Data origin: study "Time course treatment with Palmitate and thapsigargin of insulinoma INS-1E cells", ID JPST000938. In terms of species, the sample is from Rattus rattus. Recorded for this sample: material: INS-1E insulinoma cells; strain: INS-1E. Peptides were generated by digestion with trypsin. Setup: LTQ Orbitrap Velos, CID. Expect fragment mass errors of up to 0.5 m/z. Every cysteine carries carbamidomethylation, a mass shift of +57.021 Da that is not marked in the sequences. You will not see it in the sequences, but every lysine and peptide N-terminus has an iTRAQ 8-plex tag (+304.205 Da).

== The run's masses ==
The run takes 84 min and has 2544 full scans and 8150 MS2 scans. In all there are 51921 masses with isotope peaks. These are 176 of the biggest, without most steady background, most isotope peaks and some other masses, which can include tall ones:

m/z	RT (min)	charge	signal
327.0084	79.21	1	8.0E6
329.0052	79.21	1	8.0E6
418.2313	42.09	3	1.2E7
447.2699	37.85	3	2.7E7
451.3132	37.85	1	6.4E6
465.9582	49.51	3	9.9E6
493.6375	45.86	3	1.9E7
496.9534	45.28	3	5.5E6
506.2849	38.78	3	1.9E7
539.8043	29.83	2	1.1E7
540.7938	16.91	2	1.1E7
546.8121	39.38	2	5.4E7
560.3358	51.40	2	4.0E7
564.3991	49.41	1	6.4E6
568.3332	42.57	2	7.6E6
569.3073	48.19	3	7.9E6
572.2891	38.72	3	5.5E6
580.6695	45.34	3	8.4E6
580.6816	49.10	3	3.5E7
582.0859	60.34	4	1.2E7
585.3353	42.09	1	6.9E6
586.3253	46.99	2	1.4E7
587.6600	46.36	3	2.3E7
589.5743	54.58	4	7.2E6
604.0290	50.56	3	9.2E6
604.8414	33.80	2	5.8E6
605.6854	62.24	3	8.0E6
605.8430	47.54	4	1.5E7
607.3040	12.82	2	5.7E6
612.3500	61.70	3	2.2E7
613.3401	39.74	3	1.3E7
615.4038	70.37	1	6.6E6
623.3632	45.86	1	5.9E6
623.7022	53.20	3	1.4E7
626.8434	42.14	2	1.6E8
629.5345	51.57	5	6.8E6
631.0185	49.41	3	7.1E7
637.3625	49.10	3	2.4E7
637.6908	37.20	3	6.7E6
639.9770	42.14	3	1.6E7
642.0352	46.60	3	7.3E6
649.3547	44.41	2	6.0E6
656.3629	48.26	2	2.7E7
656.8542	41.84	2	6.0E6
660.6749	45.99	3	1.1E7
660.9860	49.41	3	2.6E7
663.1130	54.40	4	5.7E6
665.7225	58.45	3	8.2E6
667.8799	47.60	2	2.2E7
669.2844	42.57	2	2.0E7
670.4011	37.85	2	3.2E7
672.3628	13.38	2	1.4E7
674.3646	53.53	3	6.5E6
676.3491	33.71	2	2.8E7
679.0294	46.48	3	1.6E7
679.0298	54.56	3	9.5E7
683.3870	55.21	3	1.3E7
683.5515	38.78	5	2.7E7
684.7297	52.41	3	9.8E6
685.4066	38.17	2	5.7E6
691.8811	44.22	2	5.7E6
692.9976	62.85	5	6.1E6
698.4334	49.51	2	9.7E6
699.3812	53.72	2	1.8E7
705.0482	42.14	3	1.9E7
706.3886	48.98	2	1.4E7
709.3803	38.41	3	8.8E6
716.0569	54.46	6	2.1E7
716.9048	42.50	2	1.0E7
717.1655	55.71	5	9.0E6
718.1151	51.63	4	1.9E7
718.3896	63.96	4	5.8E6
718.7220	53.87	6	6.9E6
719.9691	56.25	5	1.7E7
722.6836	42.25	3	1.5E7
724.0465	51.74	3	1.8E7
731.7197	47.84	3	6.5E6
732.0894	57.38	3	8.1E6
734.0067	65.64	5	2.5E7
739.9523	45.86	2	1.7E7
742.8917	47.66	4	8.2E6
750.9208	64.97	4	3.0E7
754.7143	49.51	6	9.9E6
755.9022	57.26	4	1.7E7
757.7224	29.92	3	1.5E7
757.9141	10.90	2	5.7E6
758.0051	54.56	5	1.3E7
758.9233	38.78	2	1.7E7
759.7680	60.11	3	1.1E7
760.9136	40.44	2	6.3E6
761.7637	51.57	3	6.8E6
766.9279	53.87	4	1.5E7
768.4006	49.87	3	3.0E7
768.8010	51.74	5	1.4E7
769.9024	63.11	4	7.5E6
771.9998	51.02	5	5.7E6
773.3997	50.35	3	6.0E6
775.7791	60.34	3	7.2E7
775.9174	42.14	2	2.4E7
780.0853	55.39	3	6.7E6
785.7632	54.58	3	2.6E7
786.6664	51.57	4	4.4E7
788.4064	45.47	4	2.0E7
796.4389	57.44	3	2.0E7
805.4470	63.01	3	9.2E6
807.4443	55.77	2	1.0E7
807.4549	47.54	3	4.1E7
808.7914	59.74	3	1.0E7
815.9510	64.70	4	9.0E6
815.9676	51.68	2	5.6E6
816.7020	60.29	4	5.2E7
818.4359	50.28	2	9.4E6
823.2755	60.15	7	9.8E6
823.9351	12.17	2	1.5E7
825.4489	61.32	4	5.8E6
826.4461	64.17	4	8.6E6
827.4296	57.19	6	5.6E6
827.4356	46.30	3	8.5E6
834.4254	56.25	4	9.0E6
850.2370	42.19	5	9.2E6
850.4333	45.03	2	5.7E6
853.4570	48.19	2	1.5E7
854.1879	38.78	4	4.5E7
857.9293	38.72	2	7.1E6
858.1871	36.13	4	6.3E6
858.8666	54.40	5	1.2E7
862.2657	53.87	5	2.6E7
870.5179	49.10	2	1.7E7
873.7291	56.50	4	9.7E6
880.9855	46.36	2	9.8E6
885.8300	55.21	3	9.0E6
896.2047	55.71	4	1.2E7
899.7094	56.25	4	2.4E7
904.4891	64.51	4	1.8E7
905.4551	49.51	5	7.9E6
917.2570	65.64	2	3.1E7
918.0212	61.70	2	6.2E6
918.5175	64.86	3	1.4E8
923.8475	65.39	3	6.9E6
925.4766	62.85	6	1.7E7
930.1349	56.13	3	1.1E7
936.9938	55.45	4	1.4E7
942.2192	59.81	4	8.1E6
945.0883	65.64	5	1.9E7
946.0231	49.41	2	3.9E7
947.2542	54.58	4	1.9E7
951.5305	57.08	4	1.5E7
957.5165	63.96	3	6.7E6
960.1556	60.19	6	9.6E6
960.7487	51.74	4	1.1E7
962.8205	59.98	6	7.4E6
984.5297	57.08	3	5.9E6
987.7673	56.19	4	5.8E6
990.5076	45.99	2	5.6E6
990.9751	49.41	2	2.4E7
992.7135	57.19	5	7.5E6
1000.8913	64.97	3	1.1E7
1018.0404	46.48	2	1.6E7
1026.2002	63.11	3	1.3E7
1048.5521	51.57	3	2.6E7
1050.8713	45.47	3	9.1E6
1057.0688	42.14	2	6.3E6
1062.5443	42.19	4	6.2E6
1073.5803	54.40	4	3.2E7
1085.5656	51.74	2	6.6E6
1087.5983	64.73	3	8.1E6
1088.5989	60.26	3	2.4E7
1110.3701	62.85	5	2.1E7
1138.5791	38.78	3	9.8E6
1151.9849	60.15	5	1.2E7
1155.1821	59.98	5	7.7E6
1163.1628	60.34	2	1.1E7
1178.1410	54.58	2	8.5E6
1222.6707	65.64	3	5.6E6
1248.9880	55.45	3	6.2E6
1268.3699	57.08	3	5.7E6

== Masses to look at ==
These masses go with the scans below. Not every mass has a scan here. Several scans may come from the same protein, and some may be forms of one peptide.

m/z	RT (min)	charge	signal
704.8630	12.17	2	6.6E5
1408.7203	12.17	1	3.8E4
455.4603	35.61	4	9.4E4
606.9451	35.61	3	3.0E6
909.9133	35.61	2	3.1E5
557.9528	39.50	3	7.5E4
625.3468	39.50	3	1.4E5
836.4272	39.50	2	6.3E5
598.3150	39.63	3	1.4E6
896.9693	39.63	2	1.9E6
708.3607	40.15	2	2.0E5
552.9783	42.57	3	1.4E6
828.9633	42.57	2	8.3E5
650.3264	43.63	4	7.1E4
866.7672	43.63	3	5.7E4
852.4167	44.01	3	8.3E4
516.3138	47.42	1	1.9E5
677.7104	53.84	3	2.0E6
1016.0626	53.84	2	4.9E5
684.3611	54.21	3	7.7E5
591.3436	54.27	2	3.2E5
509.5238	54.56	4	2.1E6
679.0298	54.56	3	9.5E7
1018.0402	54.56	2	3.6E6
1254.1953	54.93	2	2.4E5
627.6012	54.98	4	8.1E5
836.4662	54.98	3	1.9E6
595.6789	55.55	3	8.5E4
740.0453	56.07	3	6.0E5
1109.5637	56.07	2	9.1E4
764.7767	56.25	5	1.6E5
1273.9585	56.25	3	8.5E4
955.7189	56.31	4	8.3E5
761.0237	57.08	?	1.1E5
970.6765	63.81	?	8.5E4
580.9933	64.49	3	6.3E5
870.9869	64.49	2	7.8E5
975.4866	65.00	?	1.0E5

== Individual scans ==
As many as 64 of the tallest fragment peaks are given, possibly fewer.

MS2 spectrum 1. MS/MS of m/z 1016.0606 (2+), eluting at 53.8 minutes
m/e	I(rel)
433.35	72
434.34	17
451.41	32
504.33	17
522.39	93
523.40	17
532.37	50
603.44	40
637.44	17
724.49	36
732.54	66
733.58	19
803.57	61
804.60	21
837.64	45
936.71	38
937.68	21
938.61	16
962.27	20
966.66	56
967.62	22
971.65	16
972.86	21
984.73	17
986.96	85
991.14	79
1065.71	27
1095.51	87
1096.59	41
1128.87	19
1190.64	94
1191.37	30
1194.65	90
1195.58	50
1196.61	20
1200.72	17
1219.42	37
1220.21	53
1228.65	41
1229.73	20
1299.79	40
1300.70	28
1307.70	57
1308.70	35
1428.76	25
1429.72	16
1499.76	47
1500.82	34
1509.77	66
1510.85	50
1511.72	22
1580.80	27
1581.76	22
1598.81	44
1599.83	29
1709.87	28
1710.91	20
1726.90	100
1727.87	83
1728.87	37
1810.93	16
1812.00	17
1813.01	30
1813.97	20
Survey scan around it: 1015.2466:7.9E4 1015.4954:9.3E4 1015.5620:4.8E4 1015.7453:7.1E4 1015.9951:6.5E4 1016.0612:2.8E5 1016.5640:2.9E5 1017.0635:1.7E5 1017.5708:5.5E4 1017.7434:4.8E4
Identified fragments:
mz,ion
451.41,y1 +K
522.39,y2 +A
637.44,y3 +D
724.49,y4 +S
837.64,y5 +L
936.71,y6 +V
1065.71,y7 +E
1228.65,y8 +Y
1299.79,y9 +A
1428.76,y10 +E
1499.76,y11 +A
1598.81,y12 +V
433.35,b1 +Q
532.37,b2 +V
603.44,b3 +A
732.54,b4 +E
803.57,b5 +A
966.66,b6 +Y
1095.51,b7 +E
1194.65,b8 +V
1307.70,b9 +L
1509.77,b11 +SD
1580.80,b12 +A
504.33,a2 or y2-H2O
523.40,y2 M+1
733.58,b4 M+1
804.60,b5 M+1
937.68,y6 M+1
967.62,b6 M+1
1096.59,b7 M+1
1195.58,b8 M+1
1229.73,y8 M+1
1300.70,y9 M+1
1308.70,b9 M+1
1429.72,y10 M+1
1500.82,y11 M+1
1510.85,b11 M+1
1581.76,b12 M+1
1599.83,y12 M+1
Sequence: QVAEAYEVLSDAK
Posterior probability: 99%

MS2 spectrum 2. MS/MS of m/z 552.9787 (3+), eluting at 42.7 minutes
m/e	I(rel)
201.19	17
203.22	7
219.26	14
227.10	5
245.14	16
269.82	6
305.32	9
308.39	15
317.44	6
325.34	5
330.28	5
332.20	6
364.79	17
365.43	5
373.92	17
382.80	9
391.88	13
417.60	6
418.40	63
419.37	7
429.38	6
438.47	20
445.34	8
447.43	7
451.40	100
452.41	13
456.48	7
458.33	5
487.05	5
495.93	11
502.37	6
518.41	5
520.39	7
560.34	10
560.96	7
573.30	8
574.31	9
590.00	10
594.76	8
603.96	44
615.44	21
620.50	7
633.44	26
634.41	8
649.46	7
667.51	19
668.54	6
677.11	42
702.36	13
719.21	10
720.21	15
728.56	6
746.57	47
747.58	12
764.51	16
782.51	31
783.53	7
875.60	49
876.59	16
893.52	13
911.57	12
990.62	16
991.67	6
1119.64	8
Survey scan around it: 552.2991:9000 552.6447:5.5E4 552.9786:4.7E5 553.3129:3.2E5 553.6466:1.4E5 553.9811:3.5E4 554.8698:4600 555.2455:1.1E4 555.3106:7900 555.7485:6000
Identified fragments:
mz,ion
451.40,y1 +K
269.82,y2++ +S
667.51,y3 +E
782.51,y4 +D
391.88,y4++
911.57,y5 +E
456.48,y5++
620.50,y8++ +QSL
418.40,b1 +I
633.44,b3 +QS
746.57,b4 +L
373.92,b4++
875.60,b5 +E
438.47,b5++
990.62,b6 +D
495.93,b6++
1119.64,b7 +E
560.34,b7++
603.96,b8++ +S
520.39,y2-H2O
649.46,y3-H2O
764.51,y4-H2O
382.80,y4-H2O++
893.52,y5-H2O
447.43,y5-H2O++
615.44,b3-H2O
728.56,b4-H2O
364.79,b4-H2O++
429.38,b5-H2O++
518.41,a2
419.37,b1 M+1
452.41,y1 M+1
634.41,b3 M+1
668.54,y3 M+1
747.58,b4 M+1
783.53,y4 M+1
876.59,b5 M+1
991.67,b6 M+1
Sequence: IQSLEDESK
Posterior probability: 99%

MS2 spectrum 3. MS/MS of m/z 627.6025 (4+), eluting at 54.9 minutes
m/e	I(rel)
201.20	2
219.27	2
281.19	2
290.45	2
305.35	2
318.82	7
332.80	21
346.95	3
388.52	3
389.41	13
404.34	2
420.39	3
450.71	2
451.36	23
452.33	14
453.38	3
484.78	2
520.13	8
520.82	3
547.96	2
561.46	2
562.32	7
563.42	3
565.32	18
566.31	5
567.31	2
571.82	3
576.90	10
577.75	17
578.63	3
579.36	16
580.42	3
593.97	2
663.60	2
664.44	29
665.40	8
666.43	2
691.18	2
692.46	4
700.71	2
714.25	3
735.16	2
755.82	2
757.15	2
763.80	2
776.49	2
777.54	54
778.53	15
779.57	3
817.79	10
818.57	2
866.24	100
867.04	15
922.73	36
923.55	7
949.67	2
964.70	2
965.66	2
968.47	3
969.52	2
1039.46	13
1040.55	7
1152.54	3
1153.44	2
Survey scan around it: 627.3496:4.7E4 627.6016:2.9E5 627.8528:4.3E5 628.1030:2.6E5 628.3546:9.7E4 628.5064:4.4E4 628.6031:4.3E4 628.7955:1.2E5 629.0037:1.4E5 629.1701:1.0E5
Identified fragments:
mz,ion
451.36,y1 +K
579.36,y2 +Q
692.46,y3 +L
346.95,y3++
817.79,y12++
866.24,y13++ +P
922.73,y14++ +I
565.32,b2 +M[Oxidation]L
664.44,b3 +V
332.80,b3++
777.54,b4 +I
389.41,b4++
561.46,y2-H2O
566.31,b2 M+1
580.42,y2 M+1
665.40,b3 M+1
778.53,b4 M+1
Sequence: M[Oxidation]LVIPPGLSEEEEALQK
Posterior probability: 99%

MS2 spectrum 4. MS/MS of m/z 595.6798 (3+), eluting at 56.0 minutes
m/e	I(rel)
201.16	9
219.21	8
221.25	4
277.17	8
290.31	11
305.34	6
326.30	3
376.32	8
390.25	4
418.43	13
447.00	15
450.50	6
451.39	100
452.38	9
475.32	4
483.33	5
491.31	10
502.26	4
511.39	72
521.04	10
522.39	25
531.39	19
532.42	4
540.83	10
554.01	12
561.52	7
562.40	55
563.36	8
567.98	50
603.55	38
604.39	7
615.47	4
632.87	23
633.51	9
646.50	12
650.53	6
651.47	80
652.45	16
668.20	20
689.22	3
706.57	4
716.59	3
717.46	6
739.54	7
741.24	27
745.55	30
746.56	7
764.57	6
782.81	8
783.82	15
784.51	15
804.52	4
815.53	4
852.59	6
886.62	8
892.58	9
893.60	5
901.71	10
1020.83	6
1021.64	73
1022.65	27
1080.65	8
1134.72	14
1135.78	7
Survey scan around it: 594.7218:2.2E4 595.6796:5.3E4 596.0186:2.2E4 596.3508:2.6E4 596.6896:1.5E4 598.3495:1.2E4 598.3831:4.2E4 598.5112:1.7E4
Identified fragments:
mz,ion
451.39,y1 +K
651.47,y3 +AE
326.30,y3++
764.57,y4 +L
521.04,y6++ +M[Oxidation]E
418.43,b1 +L
531.39,b2 +L
646.50,b3 +D
745.55,b4 +V
892.58,b5 +M[Oxidation]
447.00,b5++
1021.64,b6 +E
511.39,b6++
1134.72,b7 +L
567.98,b7++
603.55,b8++ +A
668.20,b9++ +E
562.40,y2-H2O
633.51,y3-H2O
561.52,y7-H2O++
452.38,y1 M+1
532.42,b2 M+1
652.45,y3 M+1
1022.65,b6 M+1
1135.78,b7 M+1
Sequence: LLDVM[Oxidation]ELAEK
Posterior probability: 99%

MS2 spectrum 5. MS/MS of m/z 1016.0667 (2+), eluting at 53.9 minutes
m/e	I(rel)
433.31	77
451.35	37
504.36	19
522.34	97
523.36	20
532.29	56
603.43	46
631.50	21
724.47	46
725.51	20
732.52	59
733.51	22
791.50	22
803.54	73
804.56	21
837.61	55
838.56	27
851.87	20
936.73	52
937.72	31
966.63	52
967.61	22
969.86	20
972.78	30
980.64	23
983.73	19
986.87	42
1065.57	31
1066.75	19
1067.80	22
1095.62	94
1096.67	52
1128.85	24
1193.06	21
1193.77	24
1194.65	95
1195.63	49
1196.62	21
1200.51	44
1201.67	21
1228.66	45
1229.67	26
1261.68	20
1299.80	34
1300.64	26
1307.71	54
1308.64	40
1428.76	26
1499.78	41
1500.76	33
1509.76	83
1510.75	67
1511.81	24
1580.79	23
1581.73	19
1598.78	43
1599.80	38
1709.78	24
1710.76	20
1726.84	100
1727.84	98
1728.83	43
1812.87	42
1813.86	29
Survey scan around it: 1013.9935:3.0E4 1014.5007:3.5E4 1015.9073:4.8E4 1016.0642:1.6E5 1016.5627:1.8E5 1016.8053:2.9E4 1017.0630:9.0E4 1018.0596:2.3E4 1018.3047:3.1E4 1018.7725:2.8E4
The same precursor as scan 1 and at about the same time. The peaks in common include scan 1's y5, y6, y7, y8, y9, y10, y11 and y12.
Identified fragments:
mz,ion
451.35,y1 +K
522.34,y2 +A
724.47,y4 +SD
837.61,y5 +L
936.73,y6 +V
1065.57,y7 +E
1228.66,y8 +Y
1299.80,y9 +A
1428.76,y10 +E
1499.78,y11 +A
1598.78,y12 +V
433.31,b1 +Q
532.29,b2 +V
603.43,b3 +A
732.52,b4 +E
803.54,b5 +A
966.63,b6 +Y
1095.62,b7 +E
1194.65,b8 +V
1307.71,b9 +L
1509.76,b11 +SD
1580.79,b12 +A
504.36,a2 or y2-H2O
523.36,y2 M+1
725.51,y4 M+1
733.51,b4 M+1
804.56,b5 M+1
838.56,y5 M+1
937.72,y6 M+1
967.61,b6 M+1
1066.75,y7 M+1
1096.67,b7 M+1
1195.63,b8 M+1
1229.67,y8 M+1
1300.64,y9 M+1
1308.64,b9 M+1
1500.76,y11 M+1
1510.75,b11 M+1
1581.73,b12 M+1
1599.80,y12 M+1
Sequence: QVAEAYEVLSDAK
Posterior probability: 99%

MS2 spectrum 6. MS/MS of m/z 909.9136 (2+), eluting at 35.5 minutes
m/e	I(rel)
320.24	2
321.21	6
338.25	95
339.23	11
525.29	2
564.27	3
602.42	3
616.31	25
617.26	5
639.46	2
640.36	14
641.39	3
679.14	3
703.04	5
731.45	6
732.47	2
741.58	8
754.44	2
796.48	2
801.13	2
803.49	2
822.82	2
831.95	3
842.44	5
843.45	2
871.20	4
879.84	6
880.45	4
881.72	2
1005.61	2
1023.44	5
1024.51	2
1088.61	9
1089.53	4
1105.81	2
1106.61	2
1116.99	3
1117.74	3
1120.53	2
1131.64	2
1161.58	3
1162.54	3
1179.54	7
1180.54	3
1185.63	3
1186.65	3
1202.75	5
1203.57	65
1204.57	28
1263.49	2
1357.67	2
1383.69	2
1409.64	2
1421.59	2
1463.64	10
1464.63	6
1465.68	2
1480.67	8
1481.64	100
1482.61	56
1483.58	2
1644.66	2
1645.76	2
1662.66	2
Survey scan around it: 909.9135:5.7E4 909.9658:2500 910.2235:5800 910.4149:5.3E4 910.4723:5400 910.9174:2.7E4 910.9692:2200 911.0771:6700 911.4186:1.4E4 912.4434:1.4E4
Identified fragments:
mz,ion
338.25,y2 +YR
616.31,y4 +YD
731.45,y5 +D
1023.44,y7 +YE
1179.54,y8 +R
525.29,b2 +GY
640.36,b3 +D
796.48,b4 +R
1088.61,b6 +YE
1203.57,b7 +D
602.42,b7++
1481.64,b9 +YD
320.24,y2-H2O
321.21,y2-NH3
842.44,y6-H2O
1161.58,y8-H2O
1162.54,y8-NH3
1185.63,b7-H2O
1463.64,b9-H2O
617.26,y4 M+1
641.39,b3 M+1
732.47,y5 M+1
1024.51,y7 M+1
1089.53,b6 M+1
1180.54,y8 M+1
1204.57,b7 M+1
1482.61,b9 M+1
Sequence: GYDRYEDYDYR
Posterior probability: 99%

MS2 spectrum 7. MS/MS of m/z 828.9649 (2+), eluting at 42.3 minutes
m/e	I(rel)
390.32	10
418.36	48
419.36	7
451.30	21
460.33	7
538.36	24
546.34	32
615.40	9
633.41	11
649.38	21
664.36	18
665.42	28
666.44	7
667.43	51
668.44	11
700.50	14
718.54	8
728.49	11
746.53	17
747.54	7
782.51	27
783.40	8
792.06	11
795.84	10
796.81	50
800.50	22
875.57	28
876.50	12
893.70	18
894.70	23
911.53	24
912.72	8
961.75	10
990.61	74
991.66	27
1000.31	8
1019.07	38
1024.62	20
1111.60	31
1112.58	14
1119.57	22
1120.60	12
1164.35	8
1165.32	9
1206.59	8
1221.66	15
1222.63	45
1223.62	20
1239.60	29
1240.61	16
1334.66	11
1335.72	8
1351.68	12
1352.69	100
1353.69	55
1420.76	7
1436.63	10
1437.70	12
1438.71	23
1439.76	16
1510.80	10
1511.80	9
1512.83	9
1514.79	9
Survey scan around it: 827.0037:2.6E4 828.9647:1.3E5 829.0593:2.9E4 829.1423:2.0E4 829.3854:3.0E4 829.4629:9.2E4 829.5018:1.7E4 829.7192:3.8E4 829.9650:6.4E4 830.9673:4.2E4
Same neutral mass as scan 2, at another charge and at about the same time. Recurring here: that scan's b4, b5, b6, b7, y1, y3, y4 and y5.
Identified fragments:
mz,ion
451.30,y1 +K
538.36,y2 +S
667.43,y3 +E
782.51,y4 +D
911.53,y5 +E
1024.62,y6 +L
1111.60,y7 +S
1239.60,y8 +Q
418.36,b1 +I
546.34,b2 +Q
633.41,b3 +S
746.53,b4 +L
875.57,b5 +E
990.61,b6 +D
1119.57,b7 +E
1206.59,b8 +S
649.38,y3-H2O
1221.66,y8-H2O
1222.63,y8-NH3
615.40,b3-H2O
728.49,b4-H2O
390.32,a1
718.54,a4
419.36,b1 M+1
668.44,y3 M+1
747.54,b4 M+1
783.40,y4 M+1
876.50,b5 M+1
912.72,y5 M+1
991.66,b6 M+1
1112.58,y7 M+1
1120.60,b7 M+1
1223.62,y8-NH3 M+1
1240.61,y8 M+1
Sequence: IQSLEDESK
Posterior probability: 99%

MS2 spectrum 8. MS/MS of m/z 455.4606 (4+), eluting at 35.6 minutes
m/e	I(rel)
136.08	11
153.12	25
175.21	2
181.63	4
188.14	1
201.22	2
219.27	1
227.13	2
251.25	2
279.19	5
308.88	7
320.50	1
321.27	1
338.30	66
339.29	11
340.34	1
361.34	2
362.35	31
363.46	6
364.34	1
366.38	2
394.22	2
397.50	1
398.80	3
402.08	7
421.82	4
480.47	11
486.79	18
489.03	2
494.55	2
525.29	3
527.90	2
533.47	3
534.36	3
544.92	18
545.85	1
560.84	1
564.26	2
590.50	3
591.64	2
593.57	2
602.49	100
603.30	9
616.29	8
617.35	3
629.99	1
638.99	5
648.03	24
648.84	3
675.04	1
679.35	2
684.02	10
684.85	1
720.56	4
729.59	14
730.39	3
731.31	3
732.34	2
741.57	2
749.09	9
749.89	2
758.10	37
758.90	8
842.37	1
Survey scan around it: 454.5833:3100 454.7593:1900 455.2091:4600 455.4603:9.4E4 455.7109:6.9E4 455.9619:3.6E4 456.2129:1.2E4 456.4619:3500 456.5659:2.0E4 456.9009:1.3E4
The same neutral mass as scan 6, in a different charge state and at about the same time. Shared peaks include that scan's b2, b7++, y2, y4 and y5.
Identified fragments:
mz,ion
338.30,y2 +YR
616.29,y4 +YD
308.88,y4++
731.31,y5 +D
366.38,y5++
590.50,y8++ +RYE
648.03,y9++ +D
729.59,y10++ +Y
486.79,y10+++
362.35,b1 +G
525.29,b2 +Y
398.80,b4++ +DR
480.47,b5++ +Y
544.92,b6++ +E
602.49,b7++ +D
684.02,b8++ +Y
421.82,y6-H2O++
136.08,immonium Y
363.46,b1 M+1
617.35,y4 M+1
732.34,y5 M+1
Sequence: GYDRYEDYDYR
Posterior probability: 99%

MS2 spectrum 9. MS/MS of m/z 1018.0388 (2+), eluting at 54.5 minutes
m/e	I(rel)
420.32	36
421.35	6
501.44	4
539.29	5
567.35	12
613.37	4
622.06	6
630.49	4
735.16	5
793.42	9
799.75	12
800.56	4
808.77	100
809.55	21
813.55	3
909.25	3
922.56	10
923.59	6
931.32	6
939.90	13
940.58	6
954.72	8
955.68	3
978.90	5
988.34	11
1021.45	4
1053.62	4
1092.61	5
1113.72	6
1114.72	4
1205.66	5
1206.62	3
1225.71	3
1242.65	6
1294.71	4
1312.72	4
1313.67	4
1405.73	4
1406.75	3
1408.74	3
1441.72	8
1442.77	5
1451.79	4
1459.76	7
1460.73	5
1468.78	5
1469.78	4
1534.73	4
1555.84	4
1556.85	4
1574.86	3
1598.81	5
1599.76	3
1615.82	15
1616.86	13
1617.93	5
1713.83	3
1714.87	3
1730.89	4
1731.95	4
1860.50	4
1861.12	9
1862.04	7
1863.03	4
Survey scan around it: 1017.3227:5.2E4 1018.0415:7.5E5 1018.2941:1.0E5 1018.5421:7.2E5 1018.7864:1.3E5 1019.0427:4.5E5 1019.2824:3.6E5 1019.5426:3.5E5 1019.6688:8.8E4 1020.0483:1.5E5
Identified fragments:
mz,ion
501.44,y4
630.49,y5 +E
1113.72,y10
1242.65,y11 +E
622.06,y11++
1468.78,y13 +PE
735.16,y13++
1615.82,y14 +F
808.77,y14++
420.32,b1 +D
567.35,b2 +F
793.42,b4 +PE
922.56,b5 +E
1021.45,b6 +V
1092.61,b7 +A
1205.66,b8 +I
1405.73,b10 +AE
1534.73,b11 +E
1861.12,b14 +LGR
613.37,y5-NH3
813.55,y7-NH3
1225.71,y11-NH3
1451.79,y13-NH3
1598.81,y14-NH3
799.75,y14-H2O++
539.29,a2
421.35,b1 M+1
923.59,b5 M+1
1114.72,y10 M+1
1206.62,b8 M+1
1406.75,b10 M+1
1469.78,y13 M+1
1599.76,y14-NH3 M+1
1616.86,y14 M+1
1862.04,b14 M+1
Sequence: DFPEEVAIAEELGRR
Posterior probability: 99%

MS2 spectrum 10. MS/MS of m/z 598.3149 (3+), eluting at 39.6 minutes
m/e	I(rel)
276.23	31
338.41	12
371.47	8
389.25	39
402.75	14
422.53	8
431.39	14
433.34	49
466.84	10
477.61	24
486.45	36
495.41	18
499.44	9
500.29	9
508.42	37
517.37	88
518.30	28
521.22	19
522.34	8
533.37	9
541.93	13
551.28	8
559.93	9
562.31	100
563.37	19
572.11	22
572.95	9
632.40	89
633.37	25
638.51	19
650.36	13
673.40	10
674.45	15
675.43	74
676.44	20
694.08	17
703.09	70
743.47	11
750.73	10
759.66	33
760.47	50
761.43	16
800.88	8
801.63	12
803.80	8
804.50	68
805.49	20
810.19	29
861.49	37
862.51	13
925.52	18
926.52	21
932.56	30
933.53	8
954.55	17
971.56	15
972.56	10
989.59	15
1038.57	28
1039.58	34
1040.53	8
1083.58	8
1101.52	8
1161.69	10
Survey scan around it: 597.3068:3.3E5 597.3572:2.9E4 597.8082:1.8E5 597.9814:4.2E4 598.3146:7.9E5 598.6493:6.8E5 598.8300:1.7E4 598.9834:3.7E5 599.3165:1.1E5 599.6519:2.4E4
Identified fragments:
mz,ion
276.23,y2 +TR
389.25,y3 +L
518.30,y4 +E
632.40,y5 +N
760.47,y6 +Q
861.49,y7 +T
431.39,y7++
989.59,y8 +Q
495.41,y8++
559.93,y9++ +E
433.34,b1 +Q
562.31,b2 +E
675.43,b3 +L
804.50,b4 +E
932.56,b5 +Q
517.37,b6++ +T
1161.69,b7 +Q
638.51,b8++ +N
703.09,b9++ +E
759.66,b10++ +L
810.19,b11++ +T
500.29,y4-H2O
971.56,y8-H2O
1101.52,y9-NH3
508.42,b6-H2O++
694.08,b9-H2O++
563.37,b2 M+1
633.37,y5 M+1
676.44,b3 M+1
761.43,y6 M+1
805.49,b4 M+1
862.51,y7 M+1
933.53,b5 M+1
972.56,y8-H2O M+1
Sequence: QELEQTQNELTR
Posterior probability: 99%

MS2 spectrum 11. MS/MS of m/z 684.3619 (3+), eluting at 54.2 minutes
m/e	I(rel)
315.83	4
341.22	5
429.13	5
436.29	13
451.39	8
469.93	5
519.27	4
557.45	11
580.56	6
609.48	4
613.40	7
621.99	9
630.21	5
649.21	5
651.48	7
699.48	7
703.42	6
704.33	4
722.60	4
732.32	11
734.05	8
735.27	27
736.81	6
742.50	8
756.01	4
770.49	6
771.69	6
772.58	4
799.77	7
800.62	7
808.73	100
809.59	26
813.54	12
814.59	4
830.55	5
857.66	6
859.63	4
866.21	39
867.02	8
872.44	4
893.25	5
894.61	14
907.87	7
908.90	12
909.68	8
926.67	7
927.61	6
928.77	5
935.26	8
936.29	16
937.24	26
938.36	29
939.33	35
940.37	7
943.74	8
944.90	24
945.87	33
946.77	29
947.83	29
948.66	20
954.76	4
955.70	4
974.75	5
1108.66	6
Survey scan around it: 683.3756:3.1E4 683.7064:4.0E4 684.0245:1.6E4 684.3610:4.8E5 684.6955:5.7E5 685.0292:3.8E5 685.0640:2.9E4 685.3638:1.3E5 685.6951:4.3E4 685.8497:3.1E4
Identified fragments: nothing assigned
Sequence: unknown

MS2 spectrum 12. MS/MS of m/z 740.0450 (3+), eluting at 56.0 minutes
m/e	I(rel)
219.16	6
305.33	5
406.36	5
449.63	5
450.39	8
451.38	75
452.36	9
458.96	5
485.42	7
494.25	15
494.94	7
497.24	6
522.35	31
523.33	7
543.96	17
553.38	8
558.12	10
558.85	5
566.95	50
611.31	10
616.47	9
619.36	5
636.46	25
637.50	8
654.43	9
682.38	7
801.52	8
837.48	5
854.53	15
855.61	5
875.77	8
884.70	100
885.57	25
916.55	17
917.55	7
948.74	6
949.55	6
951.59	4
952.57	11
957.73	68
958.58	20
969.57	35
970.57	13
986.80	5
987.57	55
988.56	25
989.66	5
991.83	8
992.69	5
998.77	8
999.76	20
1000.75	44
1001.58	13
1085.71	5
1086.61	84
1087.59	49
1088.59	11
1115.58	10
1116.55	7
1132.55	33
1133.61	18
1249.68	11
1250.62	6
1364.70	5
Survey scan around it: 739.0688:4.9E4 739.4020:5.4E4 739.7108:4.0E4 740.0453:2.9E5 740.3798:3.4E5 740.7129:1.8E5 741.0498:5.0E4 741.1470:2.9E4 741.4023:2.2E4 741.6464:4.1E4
Identified fragments:
mz,ion
451.38,y1 +K
522.35,y2 +A
636.46,y3 +N
854.53,y4 +W[Dioxidation]
969.57,y5 +D
1132.55,y6 +Y
566.95,y6++
406.36,b1 +T
553.38,b2 +F
654.43,b3 +T
801.52,b4 +F
916.55,b5 +D
987.57,b6 +A
494.25,b6++
1086.61,b7 +V
543.96,b7++
1249.68,b8 +Y
1364.70,b9 +D
884.70,b12++ +W[Dioxidation]NA
619.36,y3-NH3
837.48,y4-NH3
951.59,y5-H2O
952.57,y5-NH3
1115.58,y6-NH3
616.47,y7++ or b8-H2O++
452.36,y1 M+1
523.33,y2 M+1
637.50,y3 M+1
855.61,y4 M+1
917.55,b5 M+1
970.57,y5 M+1
988.56,b6 M+1
1087.59,b7 M+1
1116.55,y6-NH3 M+1
1133.61,y6 M+1
1250.62,b8 M+1
Sequence: TFTFDAVYDW[Dioxidation]NAK
Posterior probability: 90%

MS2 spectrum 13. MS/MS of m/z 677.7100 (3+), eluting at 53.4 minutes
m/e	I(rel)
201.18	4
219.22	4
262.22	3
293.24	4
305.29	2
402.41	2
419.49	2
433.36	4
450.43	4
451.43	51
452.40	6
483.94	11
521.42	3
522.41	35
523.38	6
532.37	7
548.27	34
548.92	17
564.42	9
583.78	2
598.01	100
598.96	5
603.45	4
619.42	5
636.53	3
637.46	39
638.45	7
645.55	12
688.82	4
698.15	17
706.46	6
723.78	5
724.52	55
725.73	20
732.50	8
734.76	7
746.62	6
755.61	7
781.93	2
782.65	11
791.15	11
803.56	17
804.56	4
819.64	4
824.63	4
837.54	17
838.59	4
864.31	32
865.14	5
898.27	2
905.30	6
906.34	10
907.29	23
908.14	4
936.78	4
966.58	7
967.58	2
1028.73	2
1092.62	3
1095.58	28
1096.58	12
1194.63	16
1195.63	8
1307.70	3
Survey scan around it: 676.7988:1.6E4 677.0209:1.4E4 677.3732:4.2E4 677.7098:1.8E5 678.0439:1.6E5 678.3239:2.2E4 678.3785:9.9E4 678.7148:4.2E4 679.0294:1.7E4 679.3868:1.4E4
The same neutral mass as scan 1, in a different charge state and at about the same time. Shared peaks include scan 1's b7, b8, b9, y1, y2, y3, y4 and y5.
Identified fragments:
mz,ion
451.43,y1 +K
522.41,y2 +A
637.46,y3 +D
724.52,y4 +S
837.54,y5 +L
419.49,y5++
532.37,b2 +QV
603.45,b3 +A
732.50,b4 +E
803.56,b5 +A
966.58,b6 +Y
483.94,b6++
1095.58,b7 +E
548.27,b7++
1194.63,b8 +V
598.01,b8++
1307.70,b9 +L
698.15,b10++ +S
755.61,b11++ +D
619.42,y3-H2O
819.64,y5-H2O
645.55,b9-H2O++
781.93,b12-H2O++
791.15,b12++ or y12-H2O++
452.40,y1 M+1
523.38,y2 M+1
638.45,y3 M+1
804.56,b5 M+1
838.59,y5 M+1
967.58,b6 M+1
1096.58,b7 M+1
1195.63,b8 M+1
Sequence: QVAEAYEVLSDAK
Posterior probability: 99%

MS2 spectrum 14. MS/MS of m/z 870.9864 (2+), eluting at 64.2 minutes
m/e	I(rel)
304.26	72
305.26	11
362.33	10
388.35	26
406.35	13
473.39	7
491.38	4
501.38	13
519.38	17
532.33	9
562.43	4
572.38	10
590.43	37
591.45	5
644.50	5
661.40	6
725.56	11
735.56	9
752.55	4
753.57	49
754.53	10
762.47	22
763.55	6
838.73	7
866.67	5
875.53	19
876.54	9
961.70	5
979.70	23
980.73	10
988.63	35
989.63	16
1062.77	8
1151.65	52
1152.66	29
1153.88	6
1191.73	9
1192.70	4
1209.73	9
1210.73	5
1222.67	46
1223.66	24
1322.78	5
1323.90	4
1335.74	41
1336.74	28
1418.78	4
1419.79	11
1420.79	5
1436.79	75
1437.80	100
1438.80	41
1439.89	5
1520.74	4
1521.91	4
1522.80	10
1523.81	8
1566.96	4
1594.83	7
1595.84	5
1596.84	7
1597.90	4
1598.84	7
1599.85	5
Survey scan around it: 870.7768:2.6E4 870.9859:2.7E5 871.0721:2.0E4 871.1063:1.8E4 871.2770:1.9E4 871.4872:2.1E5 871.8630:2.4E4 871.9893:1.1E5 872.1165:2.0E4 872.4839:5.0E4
Identified fragments:
mz,ion
304.26,y2 +ER
532.33,y4 +LD
661.40,y5 +E
762.47,y6 +T
875.53,y7 +I
988.63,y8 +I
1151.65,y9 +Y
1222.67,y10 +A
1335.74,y11 +L
406.35,b1 +T
519.38,b2 +L
590.43,b3 +A
753.57,b4 +Y
866.67,b5 +I
979.70,b6 +I
1209.73,b8 +TE
1322.78,b9 +L
1437.80,b10 +D
1566.96,b11 +E
644.50,y5-NH3
501.38,b2-H2O
572.38,b3-H2O
735.56,b4-H2O
961.70,b6-H2O
1062.77,b7-H2O
1191.73,b8-H2O
1419.79,b10-H2O
491.38,a2
562.43,a3
725.56,a4
838.73,a5
591.45,b3 M+1
754.53,b4 M+1
763.55,y6 M+1
876.54,y7 M+1
980.73,b6 M+1
989.63,y8 M+1
1152.66,y9 M+1
1192.70,b8-H2O M+1
1210.73,b8 M+1
1223.66,y10 M+1
1323.90,b9 M+1
1336.74,y11 M+1
1420.79,b10-H2O M+1
1438.80,b10 M+1
Sequence: TLAYIITELDER
Posterior probability: 99%

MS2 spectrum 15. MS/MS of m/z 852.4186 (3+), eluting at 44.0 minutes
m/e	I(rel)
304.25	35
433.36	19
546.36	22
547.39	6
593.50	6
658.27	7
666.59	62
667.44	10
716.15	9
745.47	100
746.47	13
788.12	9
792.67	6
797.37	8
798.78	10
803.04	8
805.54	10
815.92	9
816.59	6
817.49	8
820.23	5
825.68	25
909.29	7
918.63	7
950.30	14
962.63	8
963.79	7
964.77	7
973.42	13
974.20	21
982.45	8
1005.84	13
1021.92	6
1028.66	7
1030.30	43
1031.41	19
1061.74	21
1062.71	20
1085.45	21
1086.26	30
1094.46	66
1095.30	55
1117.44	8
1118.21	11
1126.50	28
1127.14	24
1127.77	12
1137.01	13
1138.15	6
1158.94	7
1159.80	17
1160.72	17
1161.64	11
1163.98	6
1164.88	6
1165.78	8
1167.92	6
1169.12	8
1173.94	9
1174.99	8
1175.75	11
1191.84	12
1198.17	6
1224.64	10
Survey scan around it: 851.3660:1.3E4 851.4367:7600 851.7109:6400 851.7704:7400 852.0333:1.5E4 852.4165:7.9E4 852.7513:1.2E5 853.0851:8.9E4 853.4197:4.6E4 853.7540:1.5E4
Identified fragments:
mz,ion
304.25,y2 +ER
546.36,y4 +IE
746.47,y6 +AE
962.63,y8 +ES
666.59,y11++ +NRV
593.50,b2 +QC
982.45,b5 +M[Oxidation]EI
1224.64,b7 +IE
797.37,b10++ +NRV
1005.84,b14++
1126.50,b16++ +IE
433.36,b1 or y3
547.39,y4 M+1
Sequence: QCM[Oxidation]EIIENRVESAEIEER
Posterior probability: 99%

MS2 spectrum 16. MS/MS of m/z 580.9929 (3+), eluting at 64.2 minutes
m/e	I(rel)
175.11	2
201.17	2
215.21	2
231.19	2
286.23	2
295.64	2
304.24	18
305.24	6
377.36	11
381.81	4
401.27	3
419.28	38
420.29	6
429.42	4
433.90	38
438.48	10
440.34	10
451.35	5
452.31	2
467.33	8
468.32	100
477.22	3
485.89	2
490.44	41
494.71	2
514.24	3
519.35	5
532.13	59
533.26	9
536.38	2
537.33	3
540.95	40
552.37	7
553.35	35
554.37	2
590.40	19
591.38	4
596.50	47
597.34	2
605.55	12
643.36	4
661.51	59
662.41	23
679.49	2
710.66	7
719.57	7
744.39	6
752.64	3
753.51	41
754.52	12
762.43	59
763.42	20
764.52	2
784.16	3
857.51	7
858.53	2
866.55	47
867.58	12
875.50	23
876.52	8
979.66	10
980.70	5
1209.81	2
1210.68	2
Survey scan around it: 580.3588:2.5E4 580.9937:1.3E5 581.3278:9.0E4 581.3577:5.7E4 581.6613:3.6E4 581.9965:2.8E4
The same neutral mass as scan 14, in a different charge state and at about the same time. Shared peaks include scan 14's b4, b5, b6, b8, y2, y5, y6 and y7.
Identified fragments:
mz,ion
304.24,y2 +ER
419.28,y3 +D
661.51,y5 +EL
762.43,y6 +T
381.81,y6++
875.50,y7 +I
438.48,y7++
519.35,b2 +TL
590.40,b3 +A
753.51,b4 +Y
377.36,b4++
866.55,b5 +I
433.90,b5++
979.66,b6 +I
490.44,b6++
540.95,b7++ +T
1209.81,b8 +E
605.55,b8++
719.57,b10++ +LD
784.16,b11++ +E
401.27,y3-H2O
514.24,y4-H2O
643.36,y5-H2O
744.39,y6-H2O
857.51,y7-H2O
429.42,y7-H2O++
532.13,b7-H2O++
596.50,b8-H2O++
710.66,b10-H2O++
420.29,y3 M+1
591.38,b3 M+1
662.41,y5 M+1
754.52,b4 M+1
763.42,y6 M+1
858.53,y7-H2O M+1
867.58,b5 M+1
876.52,y7 M+1
980.70,b6 M+1
Sequence: TLAYIITELDER
Posterior probability: 99%

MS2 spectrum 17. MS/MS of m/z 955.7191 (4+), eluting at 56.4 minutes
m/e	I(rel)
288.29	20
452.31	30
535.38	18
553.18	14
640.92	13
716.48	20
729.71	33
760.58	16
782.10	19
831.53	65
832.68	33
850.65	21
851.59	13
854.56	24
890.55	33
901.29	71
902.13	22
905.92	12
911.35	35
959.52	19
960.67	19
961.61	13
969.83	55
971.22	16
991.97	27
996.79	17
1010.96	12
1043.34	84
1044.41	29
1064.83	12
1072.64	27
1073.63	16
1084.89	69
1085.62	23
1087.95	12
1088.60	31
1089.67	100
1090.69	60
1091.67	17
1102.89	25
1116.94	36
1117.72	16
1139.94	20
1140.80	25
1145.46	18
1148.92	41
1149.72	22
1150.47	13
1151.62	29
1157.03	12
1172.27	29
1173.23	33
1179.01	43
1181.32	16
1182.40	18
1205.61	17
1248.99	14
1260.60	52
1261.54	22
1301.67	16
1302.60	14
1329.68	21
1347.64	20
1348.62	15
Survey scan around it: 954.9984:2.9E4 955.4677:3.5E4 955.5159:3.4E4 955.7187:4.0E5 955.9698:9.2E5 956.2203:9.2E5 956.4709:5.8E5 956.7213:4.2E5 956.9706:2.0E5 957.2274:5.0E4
Identified fragments:
mz,ion
288.29,y2 +LR
961.61,y8
1089.67,y9 +Q
1301.67,y11 +PD
729.71,y12++ +R
850.65,y14++ +LE
901.29,y15++ +T
969.83,y16++ +H
1043.34,y17++ +F
1116.94,y18++ +M[Oxidation]
452.31,b1 +F
716.48,b3 +TY
831.53,b4 +D
959.52,b5 +Q
1088.60,b6 +E
1145.46,b7 +G
1260.60,b8 +D
1347.64,b9 +S
1182.40,b17++
911.35,b20+++ +RPD
1064.83,b24+++
1072.64,y9-NH3
960.67,y16-H2O++
535.38,b2-H2O
1173.23,b17-H2O++
832.68,b4 M+1
1073.63,y9-NH3 M+1
1090.69,y9 M+1
1261.54,b8 M+1
1302.60,y11 M+1
1348.62,b9 M+1
Sequence: FTYDQEGDSLQM[Oxidation]FHTLERPDQGFQIVELR
Posterior probability: 99%

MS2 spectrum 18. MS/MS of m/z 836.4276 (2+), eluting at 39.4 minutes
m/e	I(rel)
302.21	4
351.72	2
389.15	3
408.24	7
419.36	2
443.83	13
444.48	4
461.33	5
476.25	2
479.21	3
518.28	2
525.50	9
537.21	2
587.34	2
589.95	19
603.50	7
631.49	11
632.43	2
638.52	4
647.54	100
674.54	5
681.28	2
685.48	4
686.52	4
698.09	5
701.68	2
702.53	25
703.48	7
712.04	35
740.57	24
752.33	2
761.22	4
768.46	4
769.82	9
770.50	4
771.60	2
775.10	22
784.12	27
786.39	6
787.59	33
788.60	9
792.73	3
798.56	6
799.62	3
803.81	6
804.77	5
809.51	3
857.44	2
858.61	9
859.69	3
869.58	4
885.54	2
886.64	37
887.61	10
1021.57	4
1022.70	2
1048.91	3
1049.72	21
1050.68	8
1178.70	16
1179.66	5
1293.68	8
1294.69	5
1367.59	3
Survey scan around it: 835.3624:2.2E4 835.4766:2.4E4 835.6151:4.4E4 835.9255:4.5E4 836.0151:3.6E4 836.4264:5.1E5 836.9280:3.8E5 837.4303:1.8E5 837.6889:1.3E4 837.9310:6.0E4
Identified fragments:
mz,ion
786.39,y7
857.44,y8 +A
461.33,b1 +R
518.28,b2 +G
631.49,b3 +I
702.53,b4 +A
886.64,b6 +IA
443.83,b6++
1049.72,b7 +Y
525.50,b7++
1178.70,b8 +E
589.95,b8++
1293.68,b9 +D
647.54,b9++
712.04,b10++ +E
740.57,b11++ +G
784.12,b12++ +S
476.25,y5-H2O
685.48,b4-NH3
798.56,b5-NH3
869.58,b6-NH3
775.10,b12-H2O++
603.50,a3
674.54,a4
787.59,a5
858.61,a6
632.43,b3 M+1
703.48,b4 M+1
799.62,b5-NH3 M+1
887.61,b6 M+1
1050.68,b7 M+1
1179.66,b8 M+1
1294.69,b9 M+1
Sequence: RGIAIAYEDEGSS
Posterior probability: 99%

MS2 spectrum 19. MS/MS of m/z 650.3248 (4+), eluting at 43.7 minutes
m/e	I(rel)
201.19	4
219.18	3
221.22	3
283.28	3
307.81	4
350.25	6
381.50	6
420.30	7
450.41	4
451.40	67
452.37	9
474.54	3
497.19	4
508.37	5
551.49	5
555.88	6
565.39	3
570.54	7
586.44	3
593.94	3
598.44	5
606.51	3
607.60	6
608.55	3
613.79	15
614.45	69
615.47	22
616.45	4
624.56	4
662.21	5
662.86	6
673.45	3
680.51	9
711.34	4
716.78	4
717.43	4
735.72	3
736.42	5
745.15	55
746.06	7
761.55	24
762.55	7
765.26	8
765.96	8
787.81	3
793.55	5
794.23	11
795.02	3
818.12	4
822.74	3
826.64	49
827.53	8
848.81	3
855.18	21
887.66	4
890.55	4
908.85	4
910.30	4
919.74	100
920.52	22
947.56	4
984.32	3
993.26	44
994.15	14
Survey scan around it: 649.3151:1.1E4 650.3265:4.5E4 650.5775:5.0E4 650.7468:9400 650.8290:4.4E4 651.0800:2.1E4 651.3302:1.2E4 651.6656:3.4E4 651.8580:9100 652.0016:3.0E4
Identified fragments:
mz,ion
451.40,y1 +K
614.45,y2 +Y
761.55,y3 +F
890.55,y4 +E
947.56,y5 +G
680.51,b9++
745.15,b10++ +E
826.64,b11++ +Y
855.18,b12++ +G
919.74,b13++ +E
993.26,b14++ +F
452.37,y1 M+1
615.47,y2 M+1
762.55,y3 M+1
Sequence: RNPDDITNEEYGEFYK
Posterior probability: 99%

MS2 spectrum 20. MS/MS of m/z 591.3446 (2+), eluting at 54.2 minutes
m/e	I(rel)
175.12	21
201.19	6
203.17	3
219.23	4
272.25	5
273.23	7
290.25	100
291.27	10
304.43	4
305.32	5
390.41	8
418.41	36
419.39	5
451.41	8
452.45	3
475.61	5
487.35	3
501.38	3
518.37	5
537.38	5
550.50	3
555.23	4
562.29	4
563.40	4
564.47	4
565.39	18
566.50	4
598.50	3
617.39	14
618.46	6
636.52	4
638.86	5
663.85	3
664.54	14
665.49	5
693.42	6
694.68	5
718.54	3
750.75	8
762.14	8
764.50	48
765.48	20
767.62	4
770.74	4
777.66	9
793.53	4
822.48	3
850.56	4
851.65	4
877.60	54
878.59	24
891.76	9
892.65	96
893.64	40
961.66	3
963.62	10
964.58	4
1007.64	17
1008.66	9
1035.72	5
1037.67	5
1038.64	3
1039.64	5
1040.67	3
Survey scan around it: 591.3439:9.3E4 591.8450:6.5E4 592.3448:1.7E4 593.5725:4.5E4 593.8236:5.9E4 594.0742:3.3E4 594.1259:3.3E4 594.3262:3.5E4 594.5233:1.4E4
Identified fragments:
mz,ion
175.12,y1 +R
290.25,y2 +D
518.37,y4 +LD
617.39,y5 +V
764.50,y6 +F
418.41,b1 +L
565.39,b2 +F
664.54,b3 +V
777.66,b4 +L
892.65,b5 +D
1007.64,b6 +D
272.25,y2-H2O
273.23,y2-NH3
501.38,y4-NH3
390.41,a1
537.38,a2
636.52,a3
419.39,b1 M+1
566.50,b2 M+1
618.46,y5 M+1
665.49,b3 M+1
765.48,y6 M+1
893.64,b5 M+1
1008.66,b6 M+1
Sequence: LFVLDDR
Posterior probability: 99%

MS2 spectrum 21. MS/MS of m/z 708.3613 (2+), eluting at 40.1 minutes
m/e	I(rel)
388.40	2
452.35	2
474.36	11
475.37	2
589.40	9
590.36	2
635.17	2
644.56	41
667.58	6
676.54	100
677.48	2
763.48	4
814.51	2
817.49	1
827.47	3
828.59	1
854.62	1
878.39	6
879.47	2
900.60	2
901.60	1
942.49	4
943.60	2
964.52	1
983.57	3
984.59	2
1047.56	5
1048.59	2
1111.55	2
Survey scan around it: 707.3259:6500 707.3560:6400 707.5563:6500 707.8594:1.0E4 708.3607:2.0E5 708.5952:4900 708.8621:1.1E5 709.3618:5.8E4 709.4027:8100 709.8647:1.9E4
Identified fragments:
mz,ion
474.36,y4
589.40,y5 +D
452.35,b1 +M[Oxidation]
827.47,b4 +M[Oxidation]LD
942.49,b5 +D
475.37,y4 M+1
590.36,y5 M+1
828.59,b4 M+1
943.60,b5 M+1
Sequence: M[Oxidation]M[Oxidation]LDDIVSR
Posterior probability: 90%

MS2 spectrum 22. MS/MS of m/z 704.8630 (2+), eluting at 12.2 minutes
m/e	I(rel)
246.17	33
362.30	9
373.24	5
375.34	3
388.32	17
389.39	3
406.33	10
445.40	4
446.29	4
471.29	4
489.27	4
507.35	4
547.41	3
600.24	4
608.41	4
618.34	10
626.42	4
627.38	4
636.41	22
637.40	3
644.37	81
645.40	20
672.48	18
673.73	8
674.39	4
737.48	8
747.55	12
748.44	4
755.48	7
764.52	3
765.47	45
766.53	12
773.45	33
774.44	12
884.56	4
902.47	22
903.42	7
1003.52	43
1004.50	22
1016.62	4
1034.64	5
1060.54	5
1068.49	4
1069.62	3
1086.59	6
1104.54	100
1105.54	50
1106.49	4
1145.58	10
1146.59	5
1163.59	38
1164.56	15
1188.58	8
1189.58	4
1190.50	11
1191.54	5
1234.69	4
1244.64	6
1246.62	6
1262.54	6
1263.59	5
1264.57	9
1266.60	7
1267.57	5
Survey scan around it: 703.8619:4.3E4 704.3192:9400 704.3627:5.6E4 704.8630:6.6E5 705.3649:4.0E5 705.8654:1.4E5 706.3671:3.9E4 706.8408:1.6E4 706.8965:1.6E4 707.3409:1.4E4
Identified fragments:
mz,ion
246.17,y2 +AR
375.34,y3 +E
446.29,y4 +A
547.41,y5 +T
644.37,y6 +P
773.45,y7 +E
902.47,y8 +E
1003.52,y9 +T
406.33,b1 +T
507.35,b2 +T
636.41,b3 +E
765.47,b4 +E
1034.64,b7 +PTA
1163.59,b8 +E
1234.69,b9 +A
626.42,y6-H2O
627.38,y6-NH3
755.48,y7-H2O
884.56,y8-H2O
489.27,b2-H2O
618.34,b3-H2O
747.55,b4-H2O
1016.62,b7-H2O
1145.58,b8-H2O
608.41,a3
737.48,a4
637.40,b3 M+1
645.40,y6 M+1
766.53,b4 M+1
774.44,y7 M+1
903.42,y8 M+1
1004.50,y9 M+1
1146.59,b8-H2O M+1
1164.56,b8 M+1
Sequence: TTEEPTAEAR
Posterior probability: 99%

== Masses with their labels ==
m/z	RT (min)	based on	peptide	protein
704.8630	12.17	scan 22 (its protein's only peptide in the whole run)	TTEEPTAEAR	Nbr1 (rests on one peptide)
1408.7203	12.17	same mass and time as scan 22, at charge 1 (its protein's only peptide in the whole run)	TTEEPTAEAR	Nbr1 (rests on one peptide)
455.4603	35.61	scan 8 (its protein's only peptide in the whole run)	GYDRYEDYDYR	Tra2a (rests on one peptide)
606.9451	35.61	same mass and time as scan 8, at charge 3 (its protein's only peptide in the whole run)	GYDRYEDYDYR	Tra2a (rests on one peptide)
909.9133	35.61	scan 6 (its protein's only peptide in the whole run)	GYDRYEDYDYR	Tra2a (rests on one peptide)
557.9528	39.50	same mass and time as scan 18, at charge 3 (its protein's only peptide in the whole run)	RGIAIAYEDEGSS	Dph2 (rests on one peptide)
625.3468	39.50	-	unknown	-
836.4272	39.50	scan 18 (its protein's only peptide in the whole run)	RGIAIAYEDEGSS	Dph2 (rests on one peptide)
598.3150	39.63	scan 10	QELEQTQNELTR	Kif3b
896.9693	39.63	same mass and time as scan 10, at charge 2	QELEQTQNELTR	Kif3b
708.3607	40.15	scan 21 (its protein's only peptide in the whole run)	M[Oxidation]M[Oxidation]LDDIVSR	Khsrp (rests on one peptide)
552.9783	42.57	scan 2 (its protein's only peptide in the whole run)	IQSLEDESK	Mia2 (rests on one peptide)
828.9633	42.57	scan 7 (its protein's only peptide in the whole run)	IQSLEDESK	Mia2 (rests on one peptide)
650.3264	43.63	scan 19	RNPDDITNEEYGEFYK	Hsp90aa1
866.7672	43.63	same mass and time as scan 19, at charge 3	RNPDDITNEEYGEFYK	Hsp90aa1
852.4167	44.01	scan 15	QCM[Oxidation]EIIENRVESAEIEER	Gabpb1
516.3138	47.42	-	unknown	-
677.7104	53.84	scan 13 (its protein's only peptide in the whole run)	QVAEAYEVLSDAK	Dnajb6 (rests on one peptide)
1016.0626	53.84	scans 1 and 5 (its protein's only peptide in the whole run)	QVAEAYEVLSDAK	Dnajb6 (rests on one peptide)
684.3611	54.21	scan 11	unknown	-
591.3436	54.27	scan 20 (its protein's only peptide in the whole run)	LFVLDDR	Atat1 (rests on one peptide)
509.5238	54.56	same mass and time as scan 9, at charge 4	DFPEEVAIAEELGRR	Gcg
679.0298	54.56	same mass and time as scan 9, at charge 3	DFPEEVAIAEELGRR	Gcg
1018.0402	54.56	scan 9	DFPEEVAIAEELGRR	Gcg
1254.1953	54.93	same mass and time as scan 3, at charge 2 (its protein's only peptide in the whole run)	M[Oxidation]LVIPPGLSEEEEALQK	Nelfe (rests on one peptide)
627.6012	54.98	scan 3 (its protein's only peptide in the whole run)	M[Oxidation]LVIPPGLSEEEEALQK	Nelfe (rests on one peptide)
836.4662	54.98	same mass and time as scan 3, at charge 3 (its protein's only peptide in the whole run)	M[Oxidation]LVIPPGLSEEEEALQK	Nelfe (rests on one peptide)
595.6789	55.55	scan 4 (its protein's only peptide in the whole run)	LLDVM[Oxidation]ELAEK	Dst (rests on one peptide)
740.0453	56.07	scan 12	TFTFDAVYDW[Dioxidation]NAK	Kif3b
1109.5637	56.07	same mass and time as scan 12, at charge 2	TFTFDAVYDW[Dioxidation]NAK	Kif3b
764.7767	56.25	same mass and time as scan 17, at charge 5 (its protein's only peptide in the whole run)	FTYDQEGDSLQM[Oxidation]FHTLERPDQGFQIVELR	Sun1 (rests on one peptide)
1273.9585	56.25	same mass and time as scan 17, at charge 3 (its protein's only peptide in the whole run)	FTYDQEGDSLQM[Oxidation]FHTLERPDQGFQIVELR	Sun1 (rests on one peptide)
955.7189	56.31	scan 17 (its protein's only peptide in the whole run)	FTYDQEGDSLQM[Oxidation]FHTLERPDQGFQIVELR	Sun1 (rests on one peptide)
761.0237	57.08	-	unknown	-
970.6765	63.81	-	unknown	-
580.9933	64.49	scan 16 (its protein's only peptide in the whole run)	TLAYIITELDER	Atp6v1d (rests on one peptide)
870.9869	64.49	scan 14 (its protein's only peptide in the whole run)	TLAYIITELDER	Atp6v1d (rests on one peptide)
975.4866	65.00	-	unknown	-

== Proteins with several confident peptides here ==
- Scans 10 and 12: 2 peptides of Kinesin-like protein (Kif3b, A0ABK0LAF7, Rattus norvegicus). These scans cover residues 56-68 and 567-578 of its 747 residues.